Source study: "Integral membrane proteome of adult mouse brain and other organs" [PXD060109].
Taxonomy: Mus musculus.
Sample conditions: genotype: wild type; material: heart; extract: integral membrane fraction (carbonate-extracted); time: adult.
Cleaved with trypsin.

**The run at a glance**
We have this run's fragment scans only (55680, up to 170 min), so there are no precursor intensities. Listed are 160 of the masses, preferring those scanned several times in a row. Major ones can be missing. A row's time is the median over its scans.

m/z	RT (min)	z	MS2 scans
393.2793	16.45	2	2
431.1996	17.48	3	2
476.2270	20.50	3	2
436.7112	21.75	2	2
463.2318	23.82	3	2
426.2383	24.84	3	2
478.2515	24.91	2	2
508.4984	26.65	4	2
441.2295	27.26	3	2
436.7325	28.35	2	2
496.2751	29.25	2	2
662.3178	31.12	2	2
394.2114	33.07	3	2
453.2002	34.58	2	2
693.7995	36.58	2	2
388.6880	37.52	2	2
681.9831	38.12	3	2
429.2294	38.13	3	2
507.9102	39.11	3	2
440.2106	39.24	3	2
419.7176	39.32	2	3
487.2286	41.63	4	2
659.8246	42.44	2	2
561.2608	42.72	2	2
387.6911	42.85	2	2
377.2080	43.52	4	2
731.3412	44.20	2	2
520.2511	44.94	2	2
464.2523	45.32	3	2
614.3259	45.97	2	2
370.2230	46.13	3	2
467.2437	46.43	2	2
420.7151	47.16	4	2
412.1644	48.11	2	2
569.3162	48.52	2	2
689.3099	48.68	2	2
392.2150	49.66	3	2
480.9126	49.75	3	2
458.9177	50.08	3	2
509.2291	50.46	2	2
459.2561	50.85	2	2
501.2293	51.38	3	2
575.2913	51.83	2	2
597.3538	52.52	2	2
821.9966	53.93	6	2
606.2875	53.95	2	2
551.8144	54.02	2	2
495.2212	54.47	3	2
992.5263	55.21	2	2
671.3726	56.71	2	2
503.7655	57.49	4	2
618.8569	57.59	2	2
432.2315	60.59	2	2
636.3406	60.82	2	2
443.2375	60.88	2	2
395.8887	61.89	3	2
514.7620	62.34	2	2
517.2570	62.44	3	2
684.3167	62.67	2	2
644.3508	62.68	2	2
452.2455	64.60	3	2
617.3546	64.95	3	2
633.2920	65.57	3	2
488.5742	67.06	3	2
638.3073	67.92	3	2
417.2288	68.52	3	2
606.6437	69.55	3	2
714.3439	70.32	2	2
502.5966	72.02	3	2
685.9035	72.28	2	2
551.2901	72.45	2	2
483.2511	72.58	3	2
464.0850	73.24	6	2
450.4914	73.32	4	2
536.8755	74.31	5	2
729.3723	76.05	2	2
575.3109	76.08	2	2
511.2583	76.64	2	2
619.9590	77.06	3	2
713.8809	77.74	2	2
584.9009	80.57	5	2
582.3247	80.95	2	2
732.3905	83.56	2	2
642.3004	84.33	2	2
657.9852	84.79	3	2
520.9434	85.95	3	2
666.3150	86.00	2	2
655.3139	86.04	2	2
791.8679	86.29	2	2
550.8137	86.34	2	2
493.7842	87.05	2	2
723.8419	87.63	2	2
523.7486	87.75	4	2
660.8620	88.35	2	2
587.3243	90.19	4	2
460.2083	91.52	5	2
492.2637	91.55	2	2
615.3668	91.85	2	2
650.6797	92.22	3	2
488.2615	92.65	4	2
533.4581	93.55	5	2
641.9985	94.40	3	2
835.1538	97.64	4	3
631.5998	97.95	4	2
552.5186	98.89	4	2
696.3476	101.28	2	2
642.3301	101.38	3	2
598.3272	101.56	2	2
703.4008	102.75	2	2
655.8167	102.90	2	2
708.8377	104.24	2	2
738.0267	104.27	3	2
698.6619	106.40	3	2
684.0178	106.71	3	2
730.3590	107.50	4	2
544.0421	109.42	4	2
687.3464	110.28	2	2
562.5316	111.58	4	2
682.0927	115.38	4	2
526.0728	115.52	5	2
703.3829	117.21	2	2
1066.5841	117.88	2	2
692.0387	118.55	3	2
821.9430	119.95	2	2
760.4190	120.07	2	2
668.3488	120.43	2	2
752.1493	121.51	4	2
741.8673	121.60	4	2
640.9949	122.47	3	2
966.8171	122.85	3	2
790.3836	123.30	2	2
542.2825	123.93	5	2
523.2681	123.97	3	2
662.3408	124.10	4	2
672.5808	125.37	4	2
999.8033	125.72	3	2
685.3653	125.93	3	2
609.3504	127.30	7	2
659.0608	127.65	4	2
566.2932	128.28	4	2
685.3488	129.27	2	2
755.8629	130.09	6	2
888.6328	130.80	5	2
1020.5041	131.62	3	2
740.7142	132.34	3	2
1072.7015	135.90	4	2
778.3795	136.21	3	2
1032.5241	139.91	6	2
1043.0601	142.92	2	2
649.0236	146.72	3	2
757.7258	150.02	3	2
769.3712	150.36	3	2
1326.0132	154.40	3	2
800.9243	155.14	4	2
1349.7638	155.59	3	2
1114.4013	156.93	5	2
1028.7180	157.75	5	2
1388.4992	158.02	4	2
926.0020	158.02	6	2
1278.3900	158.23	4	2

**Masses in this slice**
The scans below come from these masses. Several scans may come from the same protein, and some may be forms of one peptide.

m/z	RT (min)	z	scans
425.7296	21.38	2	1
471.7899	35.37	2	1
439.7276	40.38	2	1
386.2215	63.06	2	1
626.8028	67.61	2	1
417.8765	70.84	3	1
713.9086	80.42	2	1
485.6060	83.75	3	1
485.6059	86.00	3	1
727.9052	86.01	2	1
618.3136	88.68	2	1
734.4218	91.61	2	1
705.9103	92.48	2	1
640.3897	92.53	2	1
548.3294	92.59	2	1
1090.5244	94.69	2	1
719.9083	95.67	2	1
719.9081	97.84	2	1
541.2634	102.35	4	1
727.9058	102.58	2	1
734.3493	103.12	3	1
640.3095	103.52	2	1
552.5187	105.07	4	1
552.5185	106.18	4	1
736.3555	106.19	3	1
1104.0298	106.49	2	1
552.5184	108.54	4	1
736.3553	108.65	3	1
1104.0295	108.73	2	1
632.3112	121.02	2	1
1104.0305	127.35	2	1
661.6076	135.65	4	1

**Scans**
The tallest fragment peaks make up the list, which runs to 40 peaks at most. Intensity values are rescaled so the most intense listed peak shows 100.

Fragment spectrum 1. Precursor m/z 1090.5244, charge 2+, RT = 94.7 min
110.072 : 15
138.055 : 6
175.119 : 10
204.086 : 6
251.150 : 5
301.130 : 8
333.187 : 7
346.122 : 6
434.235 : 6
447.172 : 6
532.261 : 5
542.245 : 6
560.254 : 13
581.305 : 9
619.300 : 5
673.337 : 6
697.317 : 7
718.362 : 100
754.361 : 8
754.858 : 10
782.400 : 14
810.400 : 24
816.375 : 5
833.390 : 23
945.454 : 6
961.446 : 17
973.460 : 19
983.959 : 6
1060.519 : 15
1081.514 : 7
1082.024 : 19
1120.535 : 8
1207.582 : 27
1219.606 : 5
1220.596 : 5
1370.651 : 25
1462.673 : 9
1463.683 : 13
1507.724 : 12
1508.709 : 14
Call: ITSEELHYFVQN[Deamidated]HFTSAR
Conf.: confident, 99%
Protein: Cytochrome b-c1 complex subunit 2, mitochondrial (Uqcrc2, Q9DB77)
Assigned peaks:
718.362 y6
1207.582 y10
1370.651 y11
810.400 b7
833.390 y7
973.460 b8
1082.024 precursor-NH3^2
961.446 y8
1060.519 y9
110.072 H immonium
782.400 a7
1463.683 b12 iso1
560.254 b5
1507.724 y12
754.858 y12^2 iso1
175.119 y1
581.305 y5
1462.673 b12
754.361 y12^2
1120.535 b9
301.130 HY internal
1081.514 precursor-H2O^2
333.187 y3
447.172 TSEE internal
434.235 y4
542.245 b5-H2O
673.337 b6
346.122 SEE internal
1219.606 b10
532.261 a5
816.375 y7-NH3
251.150 LH internal

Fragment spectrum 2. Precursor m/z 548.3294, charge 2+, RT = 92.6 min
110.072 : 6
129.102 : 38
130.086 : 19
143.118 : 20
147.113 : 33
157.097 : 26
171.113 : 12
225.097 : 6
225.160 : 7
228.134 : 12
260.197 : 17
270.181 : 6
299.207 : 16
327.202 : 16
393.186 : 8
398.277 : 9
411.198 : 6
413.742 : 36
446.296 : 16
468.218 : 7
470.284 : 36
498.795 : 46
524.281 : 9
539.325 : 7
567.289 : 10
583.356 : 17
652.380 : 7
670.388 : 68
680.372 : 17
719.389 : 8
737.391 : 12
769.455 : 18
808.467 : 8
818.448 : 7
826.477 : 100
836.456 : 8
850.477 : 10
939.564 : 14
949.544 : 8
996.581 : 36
Call: VGLGVSHSVLK
Conf.: confident, 99%
Protein: Cytochrome b-c1 complex subunit 2, mitochondrial (Uqcrc2, Q9DB77)
Assigned peaks:
826.477 y8
670.388 y6
498.795 y10^2
129.102 a2
470.284 y9^2
413.742 y8^2
996.581 y10
147.113 y1
157.097 b2
143.118 GL-CO internal
130.086 y1-NH3
769.455 y7
260.197 y2
583.356 y5
327.202 b4
446.296 y4
299.207 a4
939.564 y9
228.134 GLG internal
737.391 b8
171.113 GL internal
719.389 b8-H2O
836.456 b9
808.467 y8-H2O
949.544 b10
539.325 precursor-H2O^2
818.448 b9-H2O
652.380 y6-H2O
225.097 SH internal
270.181 b3
411.198 VSHS internal
110.072 H immonium

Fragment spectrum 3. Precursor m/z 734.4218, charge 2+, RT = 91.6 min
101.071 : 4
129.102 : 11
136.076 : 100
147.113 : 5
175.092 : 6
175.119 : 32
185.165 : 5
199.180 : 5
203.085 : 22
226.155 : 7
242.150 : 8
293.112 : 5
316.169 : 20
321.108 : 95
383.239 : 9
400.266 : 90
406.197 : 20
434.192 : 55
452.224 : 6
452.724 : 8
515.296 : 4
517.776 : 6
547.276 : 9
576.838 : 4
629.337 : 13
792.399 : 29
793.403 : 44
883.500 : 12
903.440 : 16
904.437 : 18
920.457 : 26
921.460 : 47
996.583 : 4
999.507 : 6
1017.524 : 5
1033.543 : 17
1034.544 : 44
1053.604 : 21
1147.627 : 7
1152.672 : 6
Call: MALVGLGVSH[Carbamidomethyl]SVLK
Conf.: unlikely, 35%
Protein: Cytochrome b-c1 complex subunit 2, mitochondrial (Uqcrc2, Q9DB77), if the peptide is right
Assigned peaks:
203.085 b2
1053.604 y10
316.169 b3
883.500 y8
129.102 y1-H2O
1152.672 y11
175.092 a2
147.113 y1
576.838 y11^2
996.583 y9

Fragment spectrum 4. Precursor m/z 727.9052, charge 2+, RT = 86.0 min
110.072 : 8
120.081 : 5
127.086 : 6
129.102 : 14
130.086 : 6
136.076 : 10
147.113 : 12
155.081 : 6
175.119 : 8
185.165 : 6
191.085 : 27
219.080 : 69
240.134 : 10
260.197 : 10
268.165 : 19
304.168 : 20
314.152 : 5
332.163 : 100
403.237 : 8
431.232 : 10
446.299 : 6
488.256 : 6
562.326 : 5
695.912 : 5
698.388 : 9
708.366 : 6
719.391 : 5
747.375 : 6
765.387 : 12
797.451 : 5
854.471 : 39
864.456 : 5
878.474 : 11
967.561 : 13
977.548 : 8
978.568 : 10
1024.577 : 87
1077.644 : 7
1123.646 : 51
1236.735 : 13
Relative to scan 2, the neutral mass is about 359.15 Da heavier. Shared peaks include that scan's y1, y2 and y4.
Call: M[Oxidation]ALVGLGVS[Formyl]HSVLK
Conf.: likely, 80%
Runners-up: M[Oxidation]ALVGLGVSHS[Formyl]VLK - unlikely, 5%
These differ only in where the modification sits.
Protein: Cytochrome b-c1 complex subunit 2, mitochondrial (Uqcrc2, Q9DB77)
Assigned peaks, assuming the first:
332.163 b3
1024.577 y10
219.080 b2
1123.646 y11
854.471 y8
191.085 a2
304.168 a3
268.165 b3-CH4SO
129.102 y1-H2O
967.561 y9
1236.735 y12
147.113 y1
260.197 y2
431.232 b4
698.388 y6
403.237 a4
110.072 H immonium
488.256 b5
446.299 y4
130.086 y1-NH3
155.081 b2-CH4SO
562.326 y11^2
797.451 y7
719.391 precursor-NH3^2
314.152 b3-H2O

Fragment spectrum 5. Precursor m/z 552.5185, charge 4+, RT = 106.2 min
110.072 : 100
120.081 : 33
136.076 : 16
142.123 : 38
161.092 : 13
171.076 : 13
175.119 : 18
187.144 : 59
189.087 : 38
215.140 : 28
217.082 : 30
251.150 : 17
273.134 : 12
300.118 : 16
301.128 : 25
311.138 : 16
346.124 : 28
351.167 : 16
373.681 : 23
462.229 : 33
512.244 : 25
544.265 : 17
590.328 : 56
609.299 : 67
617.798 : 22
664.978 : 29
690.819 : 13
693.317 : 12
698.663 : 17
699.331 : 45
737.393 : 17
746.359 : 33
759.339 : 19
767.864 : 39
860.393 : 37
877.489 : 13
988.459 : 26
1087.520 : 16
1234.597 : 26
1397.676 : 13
Against scan 1, this peptide measures about 27.01 Da heavier. Recurring here: scan 1's y1. Shifted by that mass: scan 1's y7 to 860.393, y8 to 988.459, y9 to 1087.520, y10 to 1234.597, y11 to 1397.676.
Call: ITSEELHYFVQNHFTS[Formyl]AR
Conf.: possible, 55%
Runners-up: ITSEELHYFVQNHFT[Formyl]SAR - unlikely, 30%
These differ only in where the modification sits.
Protein: Cytochrome b-c1 complex subunit 2, mitochondrial (Uqcrc2, Q9DB77)
Assigned peaks, assuming the first:
110.072 H immonium
609.299 y5
187.144 a2
699.331 y11^2
767.864 y12^2
189.087 TS internal
860.393 y7
120.081 F immonium
462.229 y4
746.359 y6
217.082 SE internal
664.978 y16^3
346.124 SEE internal
215.140 b2
988.459 y8
1234.597 y10
301.128 HY internal
512.244 y12^3
373.681 y6^2
617.798 y10^2
759.339 y12-NH3^2
175.119 y1
698.663 y17^3
251.150 LH internal
544.265 y9^2
311.138 YF internal
136.076 Y immonium
1087.520 y9
1397.676 y11
690.819 y11-NH3^2
161.092 TS-CO internal
171.076 TS-H2O internal
273.134 HY-CO internal

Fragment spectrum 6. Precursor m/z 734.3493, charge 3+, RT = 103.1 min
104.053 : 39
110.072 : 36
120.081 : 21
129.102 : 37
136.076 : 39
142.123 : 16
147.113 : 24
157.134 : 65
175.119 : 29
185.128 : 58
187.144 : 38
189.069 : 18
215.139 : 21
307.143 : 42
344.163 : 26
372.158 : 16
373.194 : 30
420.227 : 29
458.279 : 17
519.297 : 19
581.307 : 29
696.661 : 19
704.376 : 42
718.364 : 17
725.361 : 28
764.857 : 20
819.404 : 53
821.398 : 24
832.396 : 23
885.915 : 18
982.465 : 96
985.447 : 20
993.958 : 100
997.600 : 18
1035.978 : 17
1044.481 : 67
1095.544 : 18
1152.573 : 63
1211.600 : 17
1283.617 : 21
Call: not identified

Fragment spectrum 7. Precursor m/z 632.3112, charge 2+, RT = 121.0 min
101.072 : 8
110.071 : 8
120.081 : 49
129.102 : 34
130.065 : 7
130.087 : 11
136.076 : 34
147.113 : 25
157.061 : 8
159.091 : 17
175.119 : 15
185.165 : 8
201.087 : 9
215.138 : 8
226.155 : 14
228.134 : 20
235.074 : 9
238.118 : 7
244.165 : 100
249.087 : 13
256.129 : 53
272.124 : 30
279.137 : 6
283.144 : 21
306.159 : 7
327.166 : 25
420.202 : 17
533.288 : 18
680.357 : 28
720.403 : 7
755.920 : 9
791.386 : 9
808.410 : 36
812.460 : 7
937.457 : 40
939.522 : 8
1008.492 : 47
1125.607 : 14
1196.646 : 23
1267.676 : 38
Call: [Formyl]-QVAEQFLNMR
Conf.: probable, 90%
Protein: Cytochrome b-c1 complex subunit 2, mitochondrial (Uqcrc2, Q9DB77)
Assigned peaks:
256.129 b2
120.081 F immonium
1008.492 y8
937.457 y7
808.410 y6
680.357 y5
327.166 b3
228.134 a2
533.288 y4
420.202 y3
175.119 y1
791.386 y6-NH3
201.087 AE internal
157.061 b1
101.072 Q immonium
238.118 b2-H2O
306.159 y2

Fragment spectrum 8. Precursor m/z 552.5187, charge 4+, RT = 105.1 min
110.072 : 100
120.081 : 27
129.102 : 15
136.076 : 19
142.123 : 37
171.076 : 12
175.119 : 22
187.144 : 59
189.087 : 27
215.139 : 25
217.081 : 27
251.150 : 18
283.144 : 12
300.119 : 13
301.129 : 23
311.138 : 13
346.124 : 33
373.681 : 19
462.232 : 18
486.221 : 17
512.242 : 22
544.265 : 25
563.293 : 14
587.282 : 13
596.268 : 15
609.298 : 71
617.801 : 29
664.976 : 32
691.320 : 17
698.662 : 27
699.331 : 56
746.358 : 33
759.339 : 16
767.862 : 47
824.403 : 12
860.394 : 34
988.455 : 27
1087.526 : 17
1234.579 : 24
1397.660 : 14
Relative to scan 1, the neutral mass is about 27.01 Da heavier. Shared peaks include that scan's y1. Moved by the same mass, divided by the ion's charge: scan 1's y7 to 860.394, y8 to 988.455, y9 to 1087.526, y11 to 1397.660, y12^2 to 767.862.
Call: ITSEELHYFVQNHFTS[Formyl]AR
Conf.: possible, 55%
Runners-up: ITSEELHYFVQNHFT[Formyl]SAR - unlikely, 30%
These differ only in where the modification sits.
Protein: Cytochrome b-c1 complex subunit 2, mitochondrial (Uqcrc2, Q9DB77)
Assigned peaks, assuming the first:
110.072 H immonium
609.298 y5
187.144 a2
699.331 y11^2
767.862 y12^2
860.394 y7
346.124 SEE internal
746.358 y6
664.976 y16^3
617.801 y10^2
120.081 F immonium
217.081 SE internal
988.455 y8
189.087 TS internal
698.662 y17^3
544.265 y9^2
215.139 b2
301.129 HY internal
512.242 y12^3
175.119 y1
373.681 y6^2
136.076 Y immonium
462.232 y4
251.150 LH internal
486.221 y8-NH3^2
1087.526 y9
1397.660 y11
311.138 YF internal
283.144 YF-CO internal
824.403 y13^2
171.076 TS-H2O internal

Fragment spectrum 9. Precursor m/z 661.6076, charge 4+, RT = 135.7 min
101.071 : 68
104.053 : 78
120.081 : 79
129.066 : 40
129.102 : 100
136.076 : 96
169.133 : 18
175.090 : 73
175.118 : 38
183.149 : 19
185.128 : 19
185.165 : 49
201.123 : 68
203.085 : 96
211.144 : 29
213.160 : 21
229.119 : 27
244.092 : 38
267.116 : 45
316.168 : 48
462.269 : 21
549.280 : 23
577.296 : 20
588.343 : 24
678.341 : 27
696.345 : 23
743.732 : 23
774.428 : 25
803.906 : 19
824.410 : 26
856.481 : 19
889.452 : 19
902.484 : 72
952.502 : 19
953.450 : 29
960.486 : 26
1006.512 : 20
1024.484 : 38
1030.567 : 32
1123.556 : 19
Call: MALVGLGVSHSVLKQVAEQFLNM[Oxidation]R
Conf.: probable, 90%
Protein: Cytochrome b-c1 complex subunit 2, mitochondrial (Uqcrc2, Q9DB77)
Assigned peaks:
203.085 b2
120.081 F immonium
104.053 M immonium
175.090 a2
101.071 Q immonium
316.168 b3
1024.484 y8
175.118 y1
953.450 y7
824.410 y6
960.486 y8-CH4SO
696.345 y5
549.280 y4
743.732 y20^3
1123.556 y9
889.452 y7-CH4SO

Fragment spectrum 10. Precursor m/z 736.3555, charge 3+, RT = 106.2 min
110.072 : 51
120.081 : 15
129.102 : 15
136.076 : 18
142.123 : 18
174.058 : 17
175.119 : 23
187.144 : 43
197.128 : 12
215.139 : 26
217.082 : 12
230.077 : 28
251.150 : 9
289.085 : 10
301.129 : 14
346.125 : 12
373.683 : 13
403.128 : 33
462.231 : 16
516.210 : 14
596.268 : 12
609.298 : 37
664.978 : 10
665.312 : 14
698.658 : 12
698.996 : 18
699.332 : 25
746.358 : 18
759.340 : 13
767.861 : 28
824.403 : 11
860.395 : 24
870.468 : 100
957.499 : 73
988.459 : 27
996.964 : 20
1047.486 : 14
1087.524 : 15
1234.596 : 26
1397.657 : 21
Against scan 1, the neutral mass is about 27.01 Da heavier. Shared peaks include scan 1's y1. Moved by the same mass: scan 1's y7 to 860.395, y8 to 988.459, y9 to 1087.524, y10 to 1234.596, y11 to 1397.657.
Call: ITSEELHYFVQNHFTS[Formyl]AR
Conf.: possible, 55%
Runners-up: ITSEELHYFVQNHFT[Formyl]SAR - unlikely, 30%
These differ only in where the modification sits.
Protein: Cytochrome b-c1 complex subunit 2, mitochondrial (Uqcrc2, Q9DB77)
Assigned peaks, assuming the first:
110.072 H immonium
187.144 a2
609.298 y5
767.861 y12^2
988.459 y8
1234.596 y10
215.139 b2
699.332 y11^2
860.395 y7
175.119 y1
1397.657 y11
996.964 y16^2
136.076 Y immonium
698.996 y17^3 iso1
746.358 y6
462.231 y4
1087.524 y9
120.081 F immonium
665.312 y16^3 iso1
1047.486 y17^2
301.129 HY internal
373.683 y6^2
346.125 SEE internal
698.658 y17^3
217.082 SE internal
197.128 b2-H2O
824.403 y13^2
664.978 y16^3
251.150 LH internal

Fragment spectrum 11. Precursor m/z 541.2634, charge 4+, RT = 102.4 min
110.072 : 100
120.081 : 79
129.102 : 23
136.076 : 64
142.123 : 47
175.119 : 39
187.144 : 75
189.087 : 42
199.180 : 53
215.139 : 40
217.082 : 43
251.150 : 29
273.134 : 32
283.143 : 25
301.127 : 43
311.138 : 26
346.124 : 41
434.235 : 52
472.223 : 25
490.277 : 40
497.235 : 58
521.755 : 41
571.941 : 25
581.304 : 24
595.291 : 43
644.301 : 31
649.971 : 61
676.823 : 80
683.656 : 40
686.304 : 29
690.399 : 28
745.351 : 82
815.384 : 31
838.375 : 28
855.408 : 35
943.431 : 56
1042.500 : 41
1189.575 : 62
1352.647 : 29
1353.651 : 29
Relative to scan 1, this peptide measures about 18.01 Da lighter. Recurring here: scan 1's y1, y4 and y5. Moved by the same mass: scan 1's y7 to 815.384, y8 to 943.431, y9 to 1042.500, y10 to 1189.575, y11 to 1352.647.
Call: ITSEELHYFVQN[Ammonia-loss]HFTSAR
Conf.: likely, 65%
Runners-up: ITSEELHYFVQ[Ammonia-loss]NHFTSAR - unlikely, 5%
These differ only in where the modification sits.
Protein: Cytochrome b-c1 complex subunit 2, mitochondrial (Uqcrc2, Q9DB77), if the peptide is right
Assigned peaks, assuming the first:
110.072 H immonium
745.351 y12^2
676.823 y11^2
120.081 F immonium
187.144 a2
136.076 Y immonium
1189.575 y10
649.971 y16^3
497.235 y12^3
943.431 y8
434.235 y4
217.082 SE internal
595.291 y10^2
301.127 HY internal
189.087 TS internal
346.124 SEE internal
1042.500 y9
521.755 y9^2
683.656 y17^3
215.139 b2
175.119 y1
273.134 HY-CO internal
815.384 y7
1353.651 y11 iso1
1352.647 y11
251.150 LH internal
311.138 YF internal
472.223 y8^2
283.143 YF-CO internal
581.304 y5

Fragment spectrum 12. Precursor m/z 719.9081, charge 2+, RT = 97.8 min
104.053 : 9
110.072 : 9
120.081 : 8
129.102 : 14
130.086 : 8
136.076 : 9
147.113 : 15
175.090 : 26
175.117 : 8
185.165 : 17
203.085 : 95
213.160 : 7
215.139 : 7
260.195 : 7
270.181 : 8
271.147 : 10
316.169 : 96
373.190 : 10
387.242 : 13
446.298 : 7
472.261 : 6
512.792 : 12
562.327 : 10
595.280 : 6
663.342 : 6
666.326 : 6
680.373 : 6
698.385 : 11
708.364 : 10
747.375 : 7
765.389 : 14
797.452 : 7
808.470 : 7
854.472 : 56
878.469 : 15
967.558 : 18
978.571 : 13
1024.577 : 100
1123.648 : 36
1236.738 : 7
Against scan 2, the neutral mass is about 343.16 Da heavier. The peaks in common include scan 2's y1, y2 and y4.
Call: MALVGLGVS[Formyl]HSVLK
Conf.: likely, 80%
Runners-up: MALVGLGVSHS[Formyl]VLK - unlikely, 5%
These differ only in where the modification sits.
Protein: Cytochrome b-c1 complex subunit 2, mitochondrial (Uqcrc2, Q9DB77)
Assigned peaks, assuming the first:
1024.577 y10
316.169 b3
203.085 b2
854.472 y8
1123.648 y11
175.090 a2
967.558 y9
185.165 LV-CO internal
147.113 y1
129.102 y1-H2O
512.792 y10^2
698.385 y6
562.327 y11^2
104.053 M immonium
110.072 H immonium
130.086 y1-NH3
270.181 LVG internal
213.160 LV internal
1236.738 y12
797.452 y7
260.195 y2
446.298 y4
472.261 b5
680.373 y6-H2O

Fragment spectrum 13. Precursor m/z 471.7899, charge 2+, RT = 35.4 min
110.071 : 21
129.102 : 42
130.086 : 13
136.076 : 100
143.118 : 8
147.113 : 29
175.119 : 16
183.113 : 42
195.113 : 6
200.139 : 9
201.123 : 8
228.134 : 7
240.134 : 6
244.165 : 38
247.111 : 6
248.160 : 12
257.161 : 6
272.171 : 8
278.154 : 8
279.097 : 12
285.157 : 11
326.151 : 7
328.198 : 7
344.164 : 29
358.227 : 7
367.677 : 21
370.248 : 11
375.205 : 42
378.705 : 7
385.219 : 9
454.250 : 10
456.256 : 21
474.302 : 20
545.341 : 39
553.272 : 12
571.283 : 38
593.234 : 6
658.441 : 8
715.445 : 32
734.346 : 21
Call: GGLGLAGAKAK
Conf.: confident, 99%
Protein: Cytochrome b-c1 complex subunit 2, mitochondrial (Uqcrc2, Q9DB77)
Assigned peaks:
129.102 y1-H2O
545.341 y6
715.445 y8
147.113 y1
474.302 y5
130.086 y1-NH3
285.157 b4
200.139 a3
201.123 y2-NH3
328.198 AGAK internal
358.227 y8^2
228.134 b3
257.161 a4

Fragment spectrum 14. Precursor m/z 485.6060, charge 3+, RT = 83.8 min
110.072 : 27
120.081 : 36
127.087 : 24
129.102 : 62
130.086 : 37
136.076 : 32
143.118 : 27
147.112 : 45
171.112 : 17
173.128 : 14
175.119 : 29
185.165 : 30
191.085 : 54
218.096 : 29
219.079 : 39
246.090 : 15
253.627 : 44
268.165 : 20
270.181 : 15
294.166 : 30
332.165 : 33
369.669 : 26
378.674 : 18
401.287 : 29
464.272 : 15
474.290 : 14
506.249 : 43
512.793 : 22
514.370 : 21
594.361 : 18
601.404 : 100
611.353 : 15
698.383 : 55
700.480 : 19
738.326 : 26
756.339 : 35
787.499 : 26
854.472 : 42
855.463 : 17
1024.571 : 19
Call: M[Oxidation]ALVGLGVSHS[Formyl]VLK
Conf.: likely, 80%
Protein: Cytochrome b-c1 complex subunit 2, mitochondrial (Uqcrc2, Q9DB77), if the peptide is right
Assigned peaks:
129.102 y1-H2O
698.383 y6
191.085 a2
147.112 y1
854.472 y8
219.079 b2
130.086 y1-NH3
332.165 b3
110.072 H immonium
512.793 y10^2
268.165 b3-CH4SO
1024.571 y10
594.361 b7-CH4SO
464.272 precursor-CH4SO^3
270.181 LVG internal
611.353 y5
474.290 y4

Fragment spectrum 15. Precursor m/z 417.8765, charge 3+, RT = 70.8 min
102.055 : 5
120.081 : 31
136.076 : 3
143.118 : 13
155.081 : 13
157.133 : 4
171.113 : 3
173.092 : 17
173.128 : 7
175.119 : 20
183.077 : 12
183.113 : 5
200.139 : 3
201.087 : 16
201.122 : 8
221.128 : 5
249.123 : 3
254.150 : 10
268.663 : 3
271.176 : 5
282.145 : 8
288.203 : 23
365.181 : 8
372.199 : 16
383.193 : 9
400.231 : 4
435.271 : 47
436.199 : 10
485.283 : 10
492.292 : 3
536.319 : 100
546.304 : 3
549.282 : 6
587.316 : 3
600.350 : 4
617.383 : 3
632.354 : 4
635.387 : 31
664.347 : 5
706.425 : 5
Call: QVAEQFLNM[Oxidation]R
Conf.: probable, 90%
Protein: Cytochrome b-c1 complex subunit 2, mitochondrial (Uqcrc2, Q9DB77)
Assigned peaks:
120.081 F immonium
175.119 y1
372.199 y3-CH4SO
436.199 y3
485.283 y4-CH4SO
282.145 b3-NH3
549.282 y4
102.055 E immonium
271.176 a3
632.354 y5-CH4SO
200.139 a2

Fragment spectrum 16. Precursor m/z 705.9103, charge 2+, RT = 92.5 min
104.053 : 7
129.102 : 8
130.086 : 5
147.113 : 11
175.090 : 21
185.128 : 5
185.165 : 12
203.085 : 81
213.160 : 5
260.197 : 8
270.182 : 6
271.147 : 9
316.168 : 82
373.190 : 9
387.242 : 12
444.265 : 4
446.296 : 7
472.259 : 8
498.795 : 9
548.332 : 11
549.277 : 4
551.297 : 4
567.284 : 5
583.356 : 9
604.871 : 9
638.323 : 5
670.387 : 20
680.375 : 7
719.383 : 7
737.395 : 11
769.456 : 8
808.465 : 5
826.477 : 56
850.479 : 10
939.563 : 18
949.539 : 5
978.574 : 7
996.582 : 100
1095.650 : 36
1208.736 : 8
Compared with scan 2, the neutral mass is about 315.16 Da heavier. Recurring here: that scan's y4, y5, y6, y7, y8, y9, y10 and y10^2. Shifted by that mass: that scan's b2 to 472.259 (b5 here).
Call: MALVGLGVSHSVLK
Conf.: confident, 99%
Protein: Cytochrome b-c1 complex subunit 2, mitochondrial (Uqcrc2, Q9DB77)
Assigned peaks:
996.582 y10
316.168 b3
203.085 b2
826.477 y8
1095.650 y11
175.090 a2
670.387 y6
939.563 y9
185.165 LV-CO internal
147.113 y1
548.332 y11^2
498.795 y10^2
604.871 y12^2
583.356 y5
260.197 y2
1208.736 y12
769.456 y7
472.259 b5
129.102 y1-H2O
446.296 y4
104.053 M immonium
978.574 y10-H2O
270.182 LVG internal
213.160 LV internal
130.086 y1-NH3
185.128 AL internal
808.465 y8-H2O
444.265 a5

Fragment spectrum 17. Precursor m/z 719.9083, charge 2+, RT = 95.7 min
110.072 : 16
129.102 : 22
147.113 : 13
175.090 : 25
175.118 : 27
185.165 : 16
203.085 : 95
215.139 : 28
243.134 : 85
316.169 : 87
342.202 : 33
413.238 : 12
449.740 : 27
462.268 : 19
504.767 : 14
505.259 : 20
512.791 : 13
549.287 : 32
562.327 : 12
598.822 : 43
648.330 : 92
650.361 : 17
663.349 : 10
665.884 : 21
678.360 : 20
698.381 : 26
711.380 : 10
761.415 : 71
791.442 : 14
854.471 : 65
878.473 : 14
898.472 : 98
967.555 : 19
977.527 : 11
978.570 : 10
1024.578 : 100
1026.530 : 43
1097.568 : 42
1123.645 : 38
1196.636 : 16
Call: MALVGLGVS[Formyl]HSVLK
Conf.: possible, 45%
Runners-up: MALVGLGVSHS[Formyl]VLK - possible, 40%
These differ only in where the modification sits.
Protein: Cytochrome b-c1 complex subunit 2, mitochondrial (Uqcrc2, Q9DB77)
Assigned peaks, assuming the first:
1024.578 y10
203.085 b2
316.169 b3
854.471 y8
1123.645 y11
698.381 y6
175.090 a2
129.102 y1-H2O
967.555 y9
110.072 H immonium
147.113 y1
512.791 y10^2
562.327 y11^2

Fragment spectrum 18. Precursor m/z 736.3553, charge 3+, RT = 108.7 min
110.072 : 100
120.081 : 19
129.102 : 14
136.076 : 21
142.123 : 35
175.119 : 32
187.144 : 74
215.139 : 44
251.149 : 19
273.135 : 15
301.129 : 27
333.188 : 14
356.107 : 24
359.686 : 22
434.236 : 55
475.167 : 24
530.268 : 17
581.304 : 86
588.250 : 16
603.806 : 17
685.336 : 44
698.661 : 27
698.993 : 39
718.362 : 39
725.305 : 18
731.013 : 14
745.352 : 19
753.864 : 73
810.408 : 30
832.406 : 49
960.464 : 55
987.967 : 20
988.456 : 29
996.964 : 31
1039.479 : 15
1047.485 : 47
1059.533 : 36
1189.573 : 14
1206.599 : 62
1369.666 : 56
Relative to scan 1, the neutral mass is about 27.01 Da heavier. Recurring here: that scan's y1, y3, y4, y5 and y6.
Call: ITS[Formyl]EELHYFVQNHFTSAR
Conf.: probable, 85%
Protein: Cytochrome b-c1 complex subunit 2, mitochondrial (Uqcrc2, Q9DB77)
Assigned peaks:
110.072 H immonium
581.304 y5
187.144 a2
753.864 y12^2
1206.599 y10
1369.666 y11
960.464 y8
434.236 y4
832.406 y7
1047.485 y17^2
685.336 y11^2
215.139 b2
718.362 y6
698.993 y17^3 iso1
1059.533 y9
175.119 y1
996.964 y16^2
810.408 y13^2
988.456 y16-NH3^2
301.129 HY internal
698.661 y17^3
475.167 TS[Formyl]EE internal
359.686 y6^2
136.076 Y immonium
987.967 y16-H2O^2
745.352 b12^2
120.081 F immonium
251.149 LH internal
530.268 y9^2
603.806 y10^2
588.250 b5
273.135 HY-CO internal
333.188 y3
1189.573 y10-NH3

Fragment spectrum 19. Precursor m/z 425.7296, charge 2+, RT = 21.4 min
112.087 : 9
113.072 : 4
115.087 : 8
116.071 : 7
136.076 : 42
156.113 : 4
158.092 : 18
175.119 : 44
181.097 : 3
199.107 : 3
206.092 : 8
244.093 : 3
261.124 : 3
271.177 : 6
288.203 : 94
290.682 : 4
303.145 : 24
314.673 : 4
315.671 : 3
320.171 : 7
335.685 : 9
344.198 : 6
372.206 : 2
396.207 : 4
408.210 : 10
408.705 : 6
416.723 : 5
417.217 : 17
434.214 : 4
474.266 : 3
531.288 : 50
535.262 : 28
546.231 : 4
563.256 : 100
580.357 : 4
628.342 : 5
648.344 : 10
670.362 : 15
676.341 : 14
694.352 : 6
Call: YRGGEIR
Conf.: confident, 99%
Protein: Cytochrome b-c1 complex subunit 2, mitochondrial (Uqcrc2, Q9DB77)
Assigned peaks:
563.256 b5
288.203 y2
531.288 y5
175.119 y1
136.076 Y immonium
535.262 a5
303.145 b2-NH3
158.092 y1-NH3
417.217 precursor-NH3^2
670.362 y6-NH3
676.341 b6
648.344 a6
335.685 y6-NH3^2
112.087 R-NH3 immonium
320.171 b2
344.198 y6^2
271.177 y2-NH3
416.723 precursor-H2O^2
546.231 b5-NH3
434.214 b4
244.093 GGE internal
474.266 y4

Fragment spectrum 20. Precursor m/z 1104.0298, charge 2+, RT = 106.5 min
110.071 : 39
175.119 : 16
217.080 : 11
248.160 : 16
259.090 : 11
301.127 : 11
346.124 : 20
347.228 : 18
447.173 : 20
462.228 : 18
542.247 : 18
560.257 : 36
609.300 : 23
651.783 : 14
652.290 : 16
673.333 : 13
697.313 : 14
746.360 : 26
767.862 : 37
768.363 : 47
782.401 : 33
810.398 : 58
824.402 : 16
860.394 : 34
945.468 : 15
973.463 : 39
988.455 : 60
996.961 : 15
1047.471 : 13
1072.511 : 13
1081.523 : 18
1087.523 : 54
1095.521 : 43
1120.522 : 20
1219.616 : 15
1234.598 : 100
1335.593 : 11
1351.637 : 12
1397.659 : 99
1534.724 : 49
The same neutral mass as scan 18, at another charge, but 2 min earlier. A modification may sit on another residue here, which would move the fragments between the two sites. The peaks in common include scan 18's y1, y16^2 and y17^2.
Call: ITSEELHYFVQNHFTS[Formyl]AR
Conf.: possible, 55%
Runners-up: ITSEELHYFVQNHFT[Formyl]SAR - unlikely, 30%
These differ only in where the modification sits.
Protein: Cytochrome b-c1 complex subunit 2, mitochondrial (Uqcrc2, Q9DB77)
Assigned peaks, assuming the first:
1234.598 y10
1397.659 y11
988.455 y8
810.398 b7
1087.523 y9
1534.724 y12
768.363 y12^2 iso1
1095.521 precursor-NH3^2
973.463 b8
110.071 H immonium
767.862 y12^2
560.257 b5
860.394 y7
782.401 a7
746.360 y6
609.300 y5
346.124 SEE internal
447.173 TSEE internal
1120.522 b9
462.228 y4
542.247 b5-H2O
175.119 y1
824.402 y13^2
1219.616 b10
996.961 y16^2
945.468 a8
1047.471 y17^2
673.333 b6
259.090 EE internal
217.080 SE internal
301.127 HY internal

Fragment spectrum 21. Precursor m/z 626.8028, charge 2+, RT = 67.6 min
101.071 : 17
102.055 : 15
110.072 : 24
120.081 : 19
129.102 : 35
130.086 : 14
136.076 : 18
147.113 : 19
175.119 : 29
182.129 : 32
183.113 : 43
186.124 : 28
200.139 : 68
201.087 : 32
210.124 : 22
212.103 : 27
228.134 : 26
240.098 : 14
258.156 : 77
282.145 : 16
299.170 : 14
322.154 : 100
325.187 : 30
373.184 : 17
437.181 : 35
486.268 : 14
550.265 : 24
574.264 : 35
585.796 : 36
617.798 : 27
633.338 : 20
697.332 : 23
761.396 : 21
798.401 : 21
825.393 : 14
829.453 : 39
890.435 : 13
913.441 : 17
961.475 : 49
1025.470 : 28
Compared with scan 15, this peptide measures about 0.98 Da heavier. The peaks in common include scan 15's y1. Shifted by that mass: scan 15's y3 to 437.181, y4 to 550.265.
Call: QVAEQFLN[Deamidated]M[Oxidation]R
Conf.: confident, 99%
Protein: Cytochrome b-c1 complex subunit 2, mitochondrial (Uqcrc2, Q9DB77)
Assigned peaks:
322.154 y2
258.156 y2-CH4SO
200.139 a2
961.475 y8-CH4SO
437.181 y3
201.087 AE internal
175.119 y1
1025.470 y8
617.798 precursor-H2O^2
228.134 b2
550.265 y4
697.332 y5
210.124 b2-H2O
761.396 y6-CH4SO
633.338 y5-CH4SO
120.081 F immonium
101.071 a1
913.441 b8-H2O
373.184 y3-CH4SO
282.145 b3-NH3
102.055 E immonium
825.393 y6
486.268 y4-CH4SO
299.170 b3
890.435 y7-CH4SO

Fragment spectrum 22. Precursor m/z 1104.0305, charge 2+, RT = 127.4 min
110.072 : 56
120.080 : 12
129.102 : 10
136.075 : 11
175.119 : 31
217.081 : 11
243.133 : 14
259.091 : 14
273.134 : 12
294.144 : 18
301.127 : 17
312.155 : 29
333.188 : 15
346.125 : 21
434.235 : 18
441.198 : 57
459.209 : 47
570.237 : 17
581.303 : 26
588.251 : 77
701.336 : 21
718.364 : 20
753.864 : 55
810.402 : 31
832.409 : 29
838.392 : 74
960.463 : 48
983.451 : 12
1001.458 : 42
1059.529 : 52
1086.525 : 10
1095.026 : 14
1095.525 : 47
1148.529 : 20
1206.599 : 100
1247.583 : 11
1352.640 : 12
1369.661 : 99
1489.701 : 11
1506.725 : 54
Same neutral mass as scan 18, in a different charge state, but 19 min later. A modification may sit on another residue here, which would move the fragments between the two sites. The peaks in common include that scan's y6, y7, y8, y9, y10, y11, y12^2 and y13^2.
Call: [Formyl]-ITSEELHYFVQNHFTSAR
Conf.: probable, 85%
Protein: Cytochrome b-c1 complex subunit 2, mitochondrial (Uqcrc2, Q9DB77)
Assigned peaks:
1206.599 y10
1369.661 y11
588.251 b5
838.392 b7
441.198 b4-H2O
110.072 H immonium
753.864 y12^2
1506.725 y12
1059.529 y9
960.463 y8
459.209 b4
1095.525 precursor-NH3^2
1001.458 b8
175.119 y1
810.402 y13^2
312.155 b3-H2O
832.409 y7
581.303 y5
346.125 SEE internal
701.336 b6
718.364 y6
1148.529 b9
434.235 y4
301.127 HY internal
570.237 b5-H2O
333.188 y3
1095.026 precursor-H2O^2
259.091 EE internal
243.133 b2
120.080 F immonium
273.134 HY-CO internal
983.451 b8-H2O
1352.640 y11-NH3
1247.583 b10
217.081 SE internal
1489.701 b12
136.075 Y immonium

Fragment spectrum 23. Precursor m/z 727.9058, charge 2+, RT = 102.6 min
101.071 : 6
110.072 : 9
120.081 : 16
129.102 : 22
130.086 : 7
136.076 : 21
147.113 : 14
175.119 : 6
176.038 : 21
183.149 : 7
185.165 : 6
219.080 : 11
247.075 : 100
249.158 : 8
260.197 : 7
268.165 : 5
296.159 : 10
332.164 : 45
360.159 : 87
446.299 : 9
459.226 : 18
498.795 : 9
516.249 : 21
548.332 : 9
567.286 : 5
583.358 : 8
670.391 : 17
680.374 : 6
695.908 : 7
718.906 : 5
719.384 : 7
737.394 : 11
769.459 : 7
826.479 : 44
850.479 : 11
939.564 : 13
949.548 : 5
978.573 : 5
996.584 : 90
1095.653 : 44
Compared with scan 16, the neutral mass is about 43.99 Da heavier. Shared peaks include that scan's y6, y7, y8, y9, y10, y10^2, y11 and y11^2. Shifted by that mass: scan 16's b2 to 247.075, b3 to 360.159, b5 to 516.249.
Call: [Formyl]-M[Oxidation]ALVGLGVSHSVLK
Conf.: probable, 90%
Protein: Cytochrome b-c1 complex subunit 2, mitochondrial (Uqcrc2, Q9DB77)
Assigned peaks:
247.075 b2
996.584 y10
360.159 b3
332.164 a3
826.479 y8
1095.653 y11
129.102 y1-H2O
516.249 b5
176.038 b1
459.226 b4
670.391 y6
147.113 y1
939.564 y9
219.080 a2
296.159 b3-CH4SO
548.332 y11^2
498.795 y10^2
446.299 y4
110.072 H immonium
583.358 y5
130.086 y1-NH3
695.908 precursor-CH4SO^2
769.459 y7
260.197 y2
718.906 precursor-H2O^2
978.573 y10-H2O

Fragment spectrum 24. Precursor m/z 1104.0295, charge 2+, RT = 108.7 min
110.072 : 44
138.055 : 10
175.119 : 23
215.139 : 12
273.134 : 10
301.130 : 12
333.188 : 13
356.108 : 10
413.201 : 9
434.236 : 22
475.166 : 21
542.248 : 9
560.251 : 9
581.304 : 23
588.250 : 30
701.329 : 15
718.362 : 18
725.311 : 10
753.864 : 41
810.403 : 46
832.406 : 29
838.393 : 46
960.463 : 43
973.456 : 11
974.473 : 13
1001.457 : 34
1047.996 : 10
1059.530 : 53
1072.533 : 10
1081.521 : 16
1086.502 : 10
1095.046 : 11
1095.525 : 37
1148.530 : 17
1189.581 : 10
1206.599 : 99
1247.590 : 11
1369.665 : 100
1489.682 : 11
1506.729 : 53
Same neutral mass as scan 18, in a different charge state and at about the same time. Recurring here: that scan's y6, y7, y8, y9, y10, y11, y12^2 and y13^2.
Call: ITS[Formyl]EELHYFVQNHFTSAR
Conf.: likely, 70%
Protein: Cytochrome b-c1 complex subunit 2, mitochondrial (Uqcrc2, Q9DB77), if the peptide is right
Assigned peaks:
1369.665 y11
1206.599 y10
1059.530 y9
1506.729 y12
810.403 y13^2
838.393 b7
110.072 H immonium
960.463 y8
753.864 y12^2
1095.525 precursor-NH3^2
1001.457 b8
588.250 b5
832.406 y7
581.304 y5
175.119 y1
434.236 y4
475.166 TS[Formyl]EE internal
718.362 y6
1148.530 b9
701.329 b6
333.188 y3
215.139 b2
301.130 HY internal
973.456 a8
1489.682 b12
1247.590 b10
1189.581 y10-NH3
273.134 HY-CO internal

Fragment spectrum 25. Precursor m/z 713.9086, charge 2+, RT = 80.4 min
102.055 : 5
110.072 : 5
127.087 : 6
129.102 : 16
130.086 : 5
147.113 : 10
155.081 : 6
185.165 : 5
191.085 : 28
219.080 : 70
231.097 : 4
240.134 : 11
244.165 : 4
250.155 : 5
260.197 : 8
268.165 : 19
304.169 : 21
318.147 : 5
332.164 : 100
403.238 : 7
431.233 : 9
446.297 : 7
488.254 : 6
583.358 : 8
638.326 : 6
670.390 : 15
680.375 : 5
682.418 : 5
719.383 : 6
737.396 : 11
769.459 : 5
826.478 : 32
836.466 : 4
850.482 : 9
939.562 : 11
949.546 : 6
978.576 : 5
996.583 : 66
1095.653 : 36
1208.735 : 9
Against scan 16, this peptide measures about 16.00 Da heavier. Recurring here: scan 16's y5, y6, y7, y8, y9, y10, y11 and y12. Moved by the same mass: that scan's b2 to 219.080, b3 to 332.164, b5 to 488.254.
Call: M[Oxidation]ALVGLGVSHSVLK
Conf.: confident, 99%
Protein: Cytochrome b-c1 complex subunit 2, mitochondrial (Uqcrc2, Q9DB77)
Assigned peaks:
332.164 b3
219.080 b2
996.583 y10
1095.653 y11
826.478 y8
191.085 a2
304.169 a3
268.165 b3-CH4SO
129.102 y1-H2O
670.390 y6
939.562 y9
147.113 y1
431.233 b4
1208.735 y12
583.358 y5
260.197 y2
403.238 a4
446.297 y4
488.254 b5
155.081 b2-CH4SO
130.086 y1-NH3
110.072 H immonium
769.459 y7
978.576 y10-H2O

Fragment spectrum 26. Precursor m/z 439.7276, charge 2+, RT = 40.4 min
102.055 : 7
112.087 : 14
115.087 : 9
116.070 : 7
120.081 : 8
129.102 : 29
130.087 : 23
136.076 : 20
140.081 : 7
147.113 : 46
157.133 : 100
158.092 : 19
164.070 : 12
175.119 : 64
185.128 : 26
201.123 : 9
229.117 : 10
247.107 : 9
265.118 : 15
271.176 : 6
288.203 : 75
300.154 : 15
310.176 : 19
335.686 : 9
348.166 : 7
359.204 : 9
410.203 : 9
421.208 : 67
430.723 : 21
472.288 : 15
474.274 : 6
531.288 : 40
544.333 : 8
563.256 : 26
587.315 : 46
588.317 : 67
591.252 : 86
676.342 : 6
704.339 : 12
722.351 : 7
Compared with scan 19, this peptide measures about 28.00 Da heavier. Recurring here: scan 19's y1, y2 and y5. Moved by the same mass: scan 19's b2 to 348.166, b5 to 591.252, b6 to 704.339.
Call: [Formyl]-YRGGEIR
Conf.: probable, 85%
Protein: Cytochrome b-c1 complex subunit 2, mitochondrial (Uqcrc2, Q9DB77)
Assigned peaks:
591.252 b5
288.203 y2
175.119 y1
531.288 y5
563.256 a5
430.723 precursor-H2O^2
136.076 Y immonium
158.092 y1-NH3
300.154 GEI internal
112.087 R-NH3 immonium
704.339 b6
164.070 a1
335.686 y6-NH3^2
102.055 E immonium
348.166 b2
676.342 a6
271.176 y2-NH3

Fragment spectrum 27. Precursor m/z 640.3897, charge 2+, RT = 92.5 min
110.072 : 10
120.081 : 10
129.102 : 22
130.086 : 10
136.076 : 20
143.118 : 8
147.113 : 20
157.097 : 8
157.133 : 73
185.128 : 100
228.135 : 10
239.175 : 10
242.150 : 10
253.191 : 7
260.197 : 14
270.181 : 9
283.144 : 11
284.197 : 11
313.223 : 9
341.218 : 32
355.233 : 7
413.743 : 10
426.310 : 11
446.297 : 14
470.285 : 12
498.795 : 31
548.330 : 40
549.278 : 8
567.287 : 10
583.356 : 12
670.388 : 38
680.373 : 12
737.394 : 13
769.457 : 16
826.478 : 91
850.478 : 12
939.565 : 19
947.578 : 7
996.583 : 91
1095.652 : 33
Relative to scan 16, this peptide measures about 131.04 Da lighter. The peaks in common include that scan's y6, y7, y8, y9, y10, y10^2, y11 and y11^2. Shifted by that mass: that scan's b3 to 185.128 (b2 here), b5 to 341.218 (b4 here).
Call: ALVGLGVSHSVLK
Conf.: confident, 99%
Protein: Cytochrome b-c1 complex subunit 2, mitochondrial (Uqcrc2, Q9DB77)
Assigned peaks:
185.128 b2
826.478 y8
996.583 y10
157.133 a2
548.330 y11^2
670.388 y6
1095.652 y11
341.218 b4
498.795 y10^2
129.102 y1-H2O
147.113 y1
939.565 y9
769.457 y7
260.197 y2
446.297 y4
583.356 y5
470.285 y9^2
284.197 b3
110.072 H immonium
130.086 y1-NH3
413.743 y8^2
228.135 GLG internal
313.223 a4
270.181 LVG internal
157.097 VG internal

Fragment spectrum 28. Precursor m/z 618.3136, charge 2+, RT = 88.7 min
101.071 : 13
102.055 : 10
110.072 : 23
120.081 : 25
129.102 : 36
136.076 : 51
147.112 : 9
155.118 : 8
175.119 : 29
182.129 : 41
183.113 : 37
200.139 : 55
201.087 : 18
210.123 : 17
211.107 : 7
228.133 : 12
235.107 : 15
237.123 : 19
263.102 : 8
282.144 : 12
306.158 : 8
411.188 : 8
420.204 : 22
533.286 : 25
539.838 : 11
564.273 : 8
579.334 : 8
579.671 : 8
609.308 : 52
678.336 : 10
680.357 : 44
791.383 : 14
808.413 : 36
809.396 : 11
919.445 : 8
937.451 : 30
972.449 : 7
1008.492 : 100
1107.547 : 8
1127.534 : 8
Against scan 15, this peptide measures about 16.00 Da lighter. Shared peaks include scan 15's y1. Moved by the same mass: that scan's y3 to 420.204, y4 to 533.286.
Call: QVAEQFLNMR
Conf.: confident, 99%
Protein: Cytochrome b-c1 complex subunit 2, mitochondrial (Uqcrc2, Q9DB77)
Assigned peaks:
1008.492 y8
200.139 a2
609.308 precursor-H2O^2
680.357 y5
808.413 y6
937.451 y7
175.119 y1
533.286 y4
120.081 F immonium
420.204 y3
201.087 AE internal
210.123 b2-H2O
791.383 y6-NH3
101.071 a1
282.144 b3-NH3
228.133 b2
102.055 E immonium
919.445 y7-H2O
306.158 y2
411.188 b4-NH3
1107.547 y9
211.107 b2-NH3

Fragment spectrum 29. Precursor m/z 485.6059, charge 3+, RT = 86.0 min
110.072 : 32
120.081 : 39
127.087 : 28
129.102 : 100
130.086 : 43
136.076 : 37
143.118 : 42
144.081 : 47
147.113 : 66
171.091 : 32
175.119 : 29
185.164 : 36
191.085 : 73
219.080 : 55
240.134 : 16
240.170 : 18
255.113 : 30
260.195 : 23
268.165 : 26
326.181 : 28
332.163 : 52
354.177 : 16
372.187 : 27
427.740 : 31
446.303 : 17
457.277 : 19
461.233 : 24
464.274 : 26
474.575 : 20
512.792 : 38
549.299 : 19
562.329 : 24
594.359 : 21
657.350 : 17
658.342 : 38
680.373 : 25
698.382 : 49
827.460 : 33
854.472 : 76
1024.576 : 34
Relative to scan 25, the neutral mass is about 27.99 Da heavier. Shared peaks include that scan's b2, b3, y1 and y2. Shifted by that mass: that scan's y6 to 698.382, y8 to 854.472, y10 to 1024.576.
Call: M[Oxidation]ALVGLGVS[Formyl]HSVLK
Conf.: likely, 75%
Runners-up: M[Oxidation]ALVGLGVSHS[Formyl]VLK - unlikely, 10%
These differ only in where the modification sits.
Protein: Cytochrome b-c1 complex subunit 2, mitochondrial (Uqcrc2, Q9DB77)
Assigned peaks, assuming the first:
129.102 y1-H2O
854.472 y8
191.085 a2
147.113 y1
219.080 b2
332.163 b3
698.382 y6
130.086 y1-NH3
512.792 y10^2
1024.576 y10
110.072 H immonium
427.740 y8^2
464.274 precursor-CH4SO^3
268.165 b3-CH4SO
680.373 y6-H2O
562.329 y11^2
260.195 y2
594.359 b7-CH4SO

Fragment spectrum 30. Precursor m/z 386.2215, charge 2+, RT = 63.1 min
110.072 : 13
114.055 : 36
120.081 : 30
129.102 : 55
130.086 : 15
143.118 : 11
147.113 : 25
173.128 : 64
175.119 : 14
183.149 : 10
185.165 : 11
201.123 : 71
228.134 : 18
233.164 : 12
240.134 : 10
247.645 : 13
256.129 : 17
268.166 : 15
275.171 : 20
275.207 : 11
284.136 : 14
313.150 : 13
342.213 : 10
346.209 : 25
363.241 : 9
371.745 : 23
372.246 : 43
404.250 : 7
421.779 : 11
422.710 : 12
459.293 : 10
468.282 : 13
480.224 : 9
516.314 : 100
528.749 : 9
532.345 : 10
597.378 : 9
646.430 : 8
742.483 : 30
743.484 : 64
Call: [Formyl]-GGLGLAGAK
Conf.: probable, 85%
Protein: Cytochrome b-c1 complex subunit 2, mitochondrial (Uqcrc2, Q9DB77)
Assigned peaks:
516.314 y6
201.123 y2-NH3
129.102 y1-H2O
346.209 y4
147.113 y1
275.171 y3
228.134 a3
256.129 b3
130.086 y1-NH3
313.150 b4
459.293 y5

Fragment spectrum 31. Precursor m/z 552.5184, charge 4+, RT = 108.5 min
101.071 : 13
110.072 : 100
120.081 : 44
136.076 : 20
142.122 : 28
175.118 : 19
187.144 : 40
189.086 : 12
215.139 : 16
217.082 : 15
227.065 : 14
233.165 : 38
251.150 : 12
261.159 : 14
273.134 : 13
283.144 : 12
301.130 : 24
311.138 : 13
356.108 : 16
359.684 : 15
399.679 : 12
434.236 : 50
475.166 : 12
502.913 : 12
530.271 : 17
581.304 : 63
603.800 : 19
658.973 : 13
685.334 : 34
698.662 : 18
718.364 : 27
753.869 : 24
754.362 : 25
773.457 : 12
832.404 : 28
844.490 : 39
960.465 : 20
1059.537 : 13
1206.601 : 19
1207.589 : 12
Same neutral mass as scan 18, in a different charge state and at about the same time. The peaks in common include that scan's y8, y9, y9^2, y10, y10^2, y11^2, y12^2 and y17^3.
Call: ITS[Formyl]EELHYFVQNHFTSAR
Conf.: likely, 75%
Runners-up: [Formyl]-ITSEELHYFVQNHFTSAR - unlikely, 5%
These differ only in where the modification sits.
Protein: Cytochrome b-c1 complex subunit 2, mitochondrial (Uqcrc2, Q9DB77), if the peptide is right
Assigned peaks, assuming the first:
110.072 H immonium
581.304 y5
434.236 y4
120.081 F immonium
187.144 a2
685.334 y11^2
832.404 y7
718.364 y6
753.869 y12^2
301.130 HY internal
960.465 y8
136.076 Y immonium
1206.601 y10
175.118 y1
603.800 y10^2
698.662 y17^3
530.271 y9^2
215.139 b2
359.684 y6^2
217.082 TS[Formyl] internal
1059.537 y9
101.071 Q immonium
311.138 YF internal
273.134 HY-CO internal
189.086 TS internal
475.166 TS[Formyl]EE internal
502.913 y12^3
283.144 YF-CO internal
251.150 LH internal

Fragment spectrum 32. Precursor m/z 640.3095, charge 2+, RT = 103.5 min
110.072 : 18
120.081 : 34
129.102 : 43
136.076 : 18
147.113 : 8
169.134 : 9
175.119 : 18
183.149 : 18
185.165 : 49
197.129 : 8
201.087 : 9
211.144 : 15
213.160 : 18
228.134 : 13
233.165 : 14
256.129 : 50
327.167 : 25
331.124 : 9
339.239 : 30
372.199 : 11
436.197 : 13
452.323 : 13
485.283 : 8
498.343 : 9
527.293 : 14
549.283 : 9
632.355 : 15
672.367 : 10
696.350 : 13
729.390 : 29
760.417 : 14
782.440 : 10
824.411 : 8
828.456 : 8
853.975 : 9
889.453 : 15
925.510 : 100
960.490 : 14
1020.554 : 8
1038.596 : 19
Relative to scan 7, this peptide measures about 16.00 Da heavier. The peaks in common include scan 7's b2, b3 and y1. Shifted by that mass: scan 7's y3 to 436.197, y4 to 549.283, y5 to 696.350, y6 to 824.411.
Call: [Formyl]-QVAEQFLNM[Oxidation]R
Conf.: probable, 90%
Protein: Cytochrome b-c1 complex subunit 2, mitochondrial (Uqcrc2, Q9DB77)
Assigned peaks:
256.129 b2
120.081 F immonium
327.167 b3
175.119 y1
889.453 y7-CH4SO
632.355 y5-CH4SO
960.490 y8-CH4SO
760.417 y6-CH4SO
696.350 y5
228.134 a2
436.197 y3
372.199 y3-CH4SO
549.283 y4
485.283 y4-CH4SO
824.411 y6

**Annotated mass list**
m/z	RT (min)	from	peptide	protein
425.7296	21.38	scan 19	YRGGEIR	Uqcrc2
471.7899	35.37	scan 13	GGLGLAGAKAK	Uqcrc2
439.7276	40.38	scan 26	[Formyl]-YRGGEIR	Uqcrc2
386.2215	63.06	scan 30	[Formyl]-GGLGLAGAK	Uqcrc2
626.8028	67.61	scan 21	QVAEQFLN[Deamidated]M[Oxidation]R	Uqcrc2
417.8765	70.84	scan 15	QVAEQFLNM[Oxidation]R	Uqcrc2
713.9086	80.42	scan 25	M[Oxidation]ALVGLGVSHSVLK	Uqcrc2
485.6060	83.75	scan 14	M[Oxidation]ALVGLGVSHS[Formyl]VLK (uncertain)	Uqcrc2, if the peptide is right
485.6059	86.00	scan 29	M[Oxidation]ALVGLGVS[Formyl]HSVLK (site uncertain)	Uqcrc2
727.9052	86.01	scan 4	M[Oxidation]ALVGLGVS[Formyl]HSVLK (site uncertain)	Uqcrc2
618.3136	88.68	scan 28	QVAEQFLNMR	Uqcrc2
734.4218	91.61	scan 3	MALVGLGVSH[Carbamidomethyl]SVLK (only a guess)	Uqcrc2, if the peptide is right
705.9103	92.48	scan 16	MALVGLGVSHSVLK	Uqcrc2
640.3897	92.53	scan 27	ALVGLGVSHSVLK	Uqcrc2
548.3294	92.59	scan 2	VGLGVSHSVLK	Uqcrc2
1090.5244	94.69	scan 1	ITSEELHYFVQN[Deamidated]HFTSAR	Uqcrc2
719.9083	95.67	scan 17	MALVGLGVS[Formyl]HSVLK (site uncertain)	Uqcrc2
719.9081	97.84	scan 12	MALVGLGVS[Formyl]HSVLK (site uncertain)	Uqcrc2
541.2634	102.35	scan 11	ITSEELHYFVQN[Ammonia-loss]HFTSAR (uncertain)	Uqcrc2, if the peptide is right
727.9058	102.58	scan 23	[Formyl]-M[Oxidation]ALVGLGVSHSVLK	Uqcrc2
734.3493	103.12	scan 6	unknown	-
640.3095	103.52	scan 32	[Formyl]-QVAEQFLNM[Oxidation]R	Uqcrc2
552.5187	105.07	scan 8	ITSEELHYFVQNHFTS[Formyl]AR (site uncertain)	Uqcrc2
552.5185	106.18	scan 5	ITSEELHYFVQNHFTS[Formyl]AR (site uncertain)	Uqcrc2
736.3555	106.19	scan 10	ITSEELHYFVQNHFTS[Formyl]AR (site uncertain)	Uqcrc2
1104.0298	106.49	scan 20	ITSEELHYFVQNHFTS[Formyl]AR (site uncertain)	Uqcrc2
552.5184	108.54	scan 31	ITS[Formyl]EELHYFVQNHFTSAR (uncertain)	Uqcrc2, if the peptide is right
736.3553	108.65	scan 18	ITS[Formyl]EELHYFVQNHFTSAR	Uqcrc2
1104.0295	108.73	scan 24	ITS[Formyl]EELHYFVQNHFTSAR (uncertain)	Uqcrc2, if the peptide is right
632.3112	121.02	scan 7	[Formyl]-QVAEQFLNMR	Uqcrc2
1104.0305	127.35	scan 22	[Formyl]-ITSEELHYFVQNHFTSAR	Uqcrc2
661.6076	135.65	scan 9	MALVGLGVSHSVLKQVAEQFLNM[Oxidation]R	Uqcrc2

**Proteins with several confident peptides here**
- Scans 1, 2, 4, 5, 7, 8, 9, 10, 12, 13, 15, 16, 17, 18, 19, 20, 21, 22, 23, 25, 26, 27, 28, 29, 30 and 32: 9 peptides of Cytochrome b-c1 complex subunit 2, mitochondrial (Uqcrc2, Q9DB77). These scans cover residues 200-259 of its 453 residues. Scans 3, 11, 14, 24 and 31 may belong here too.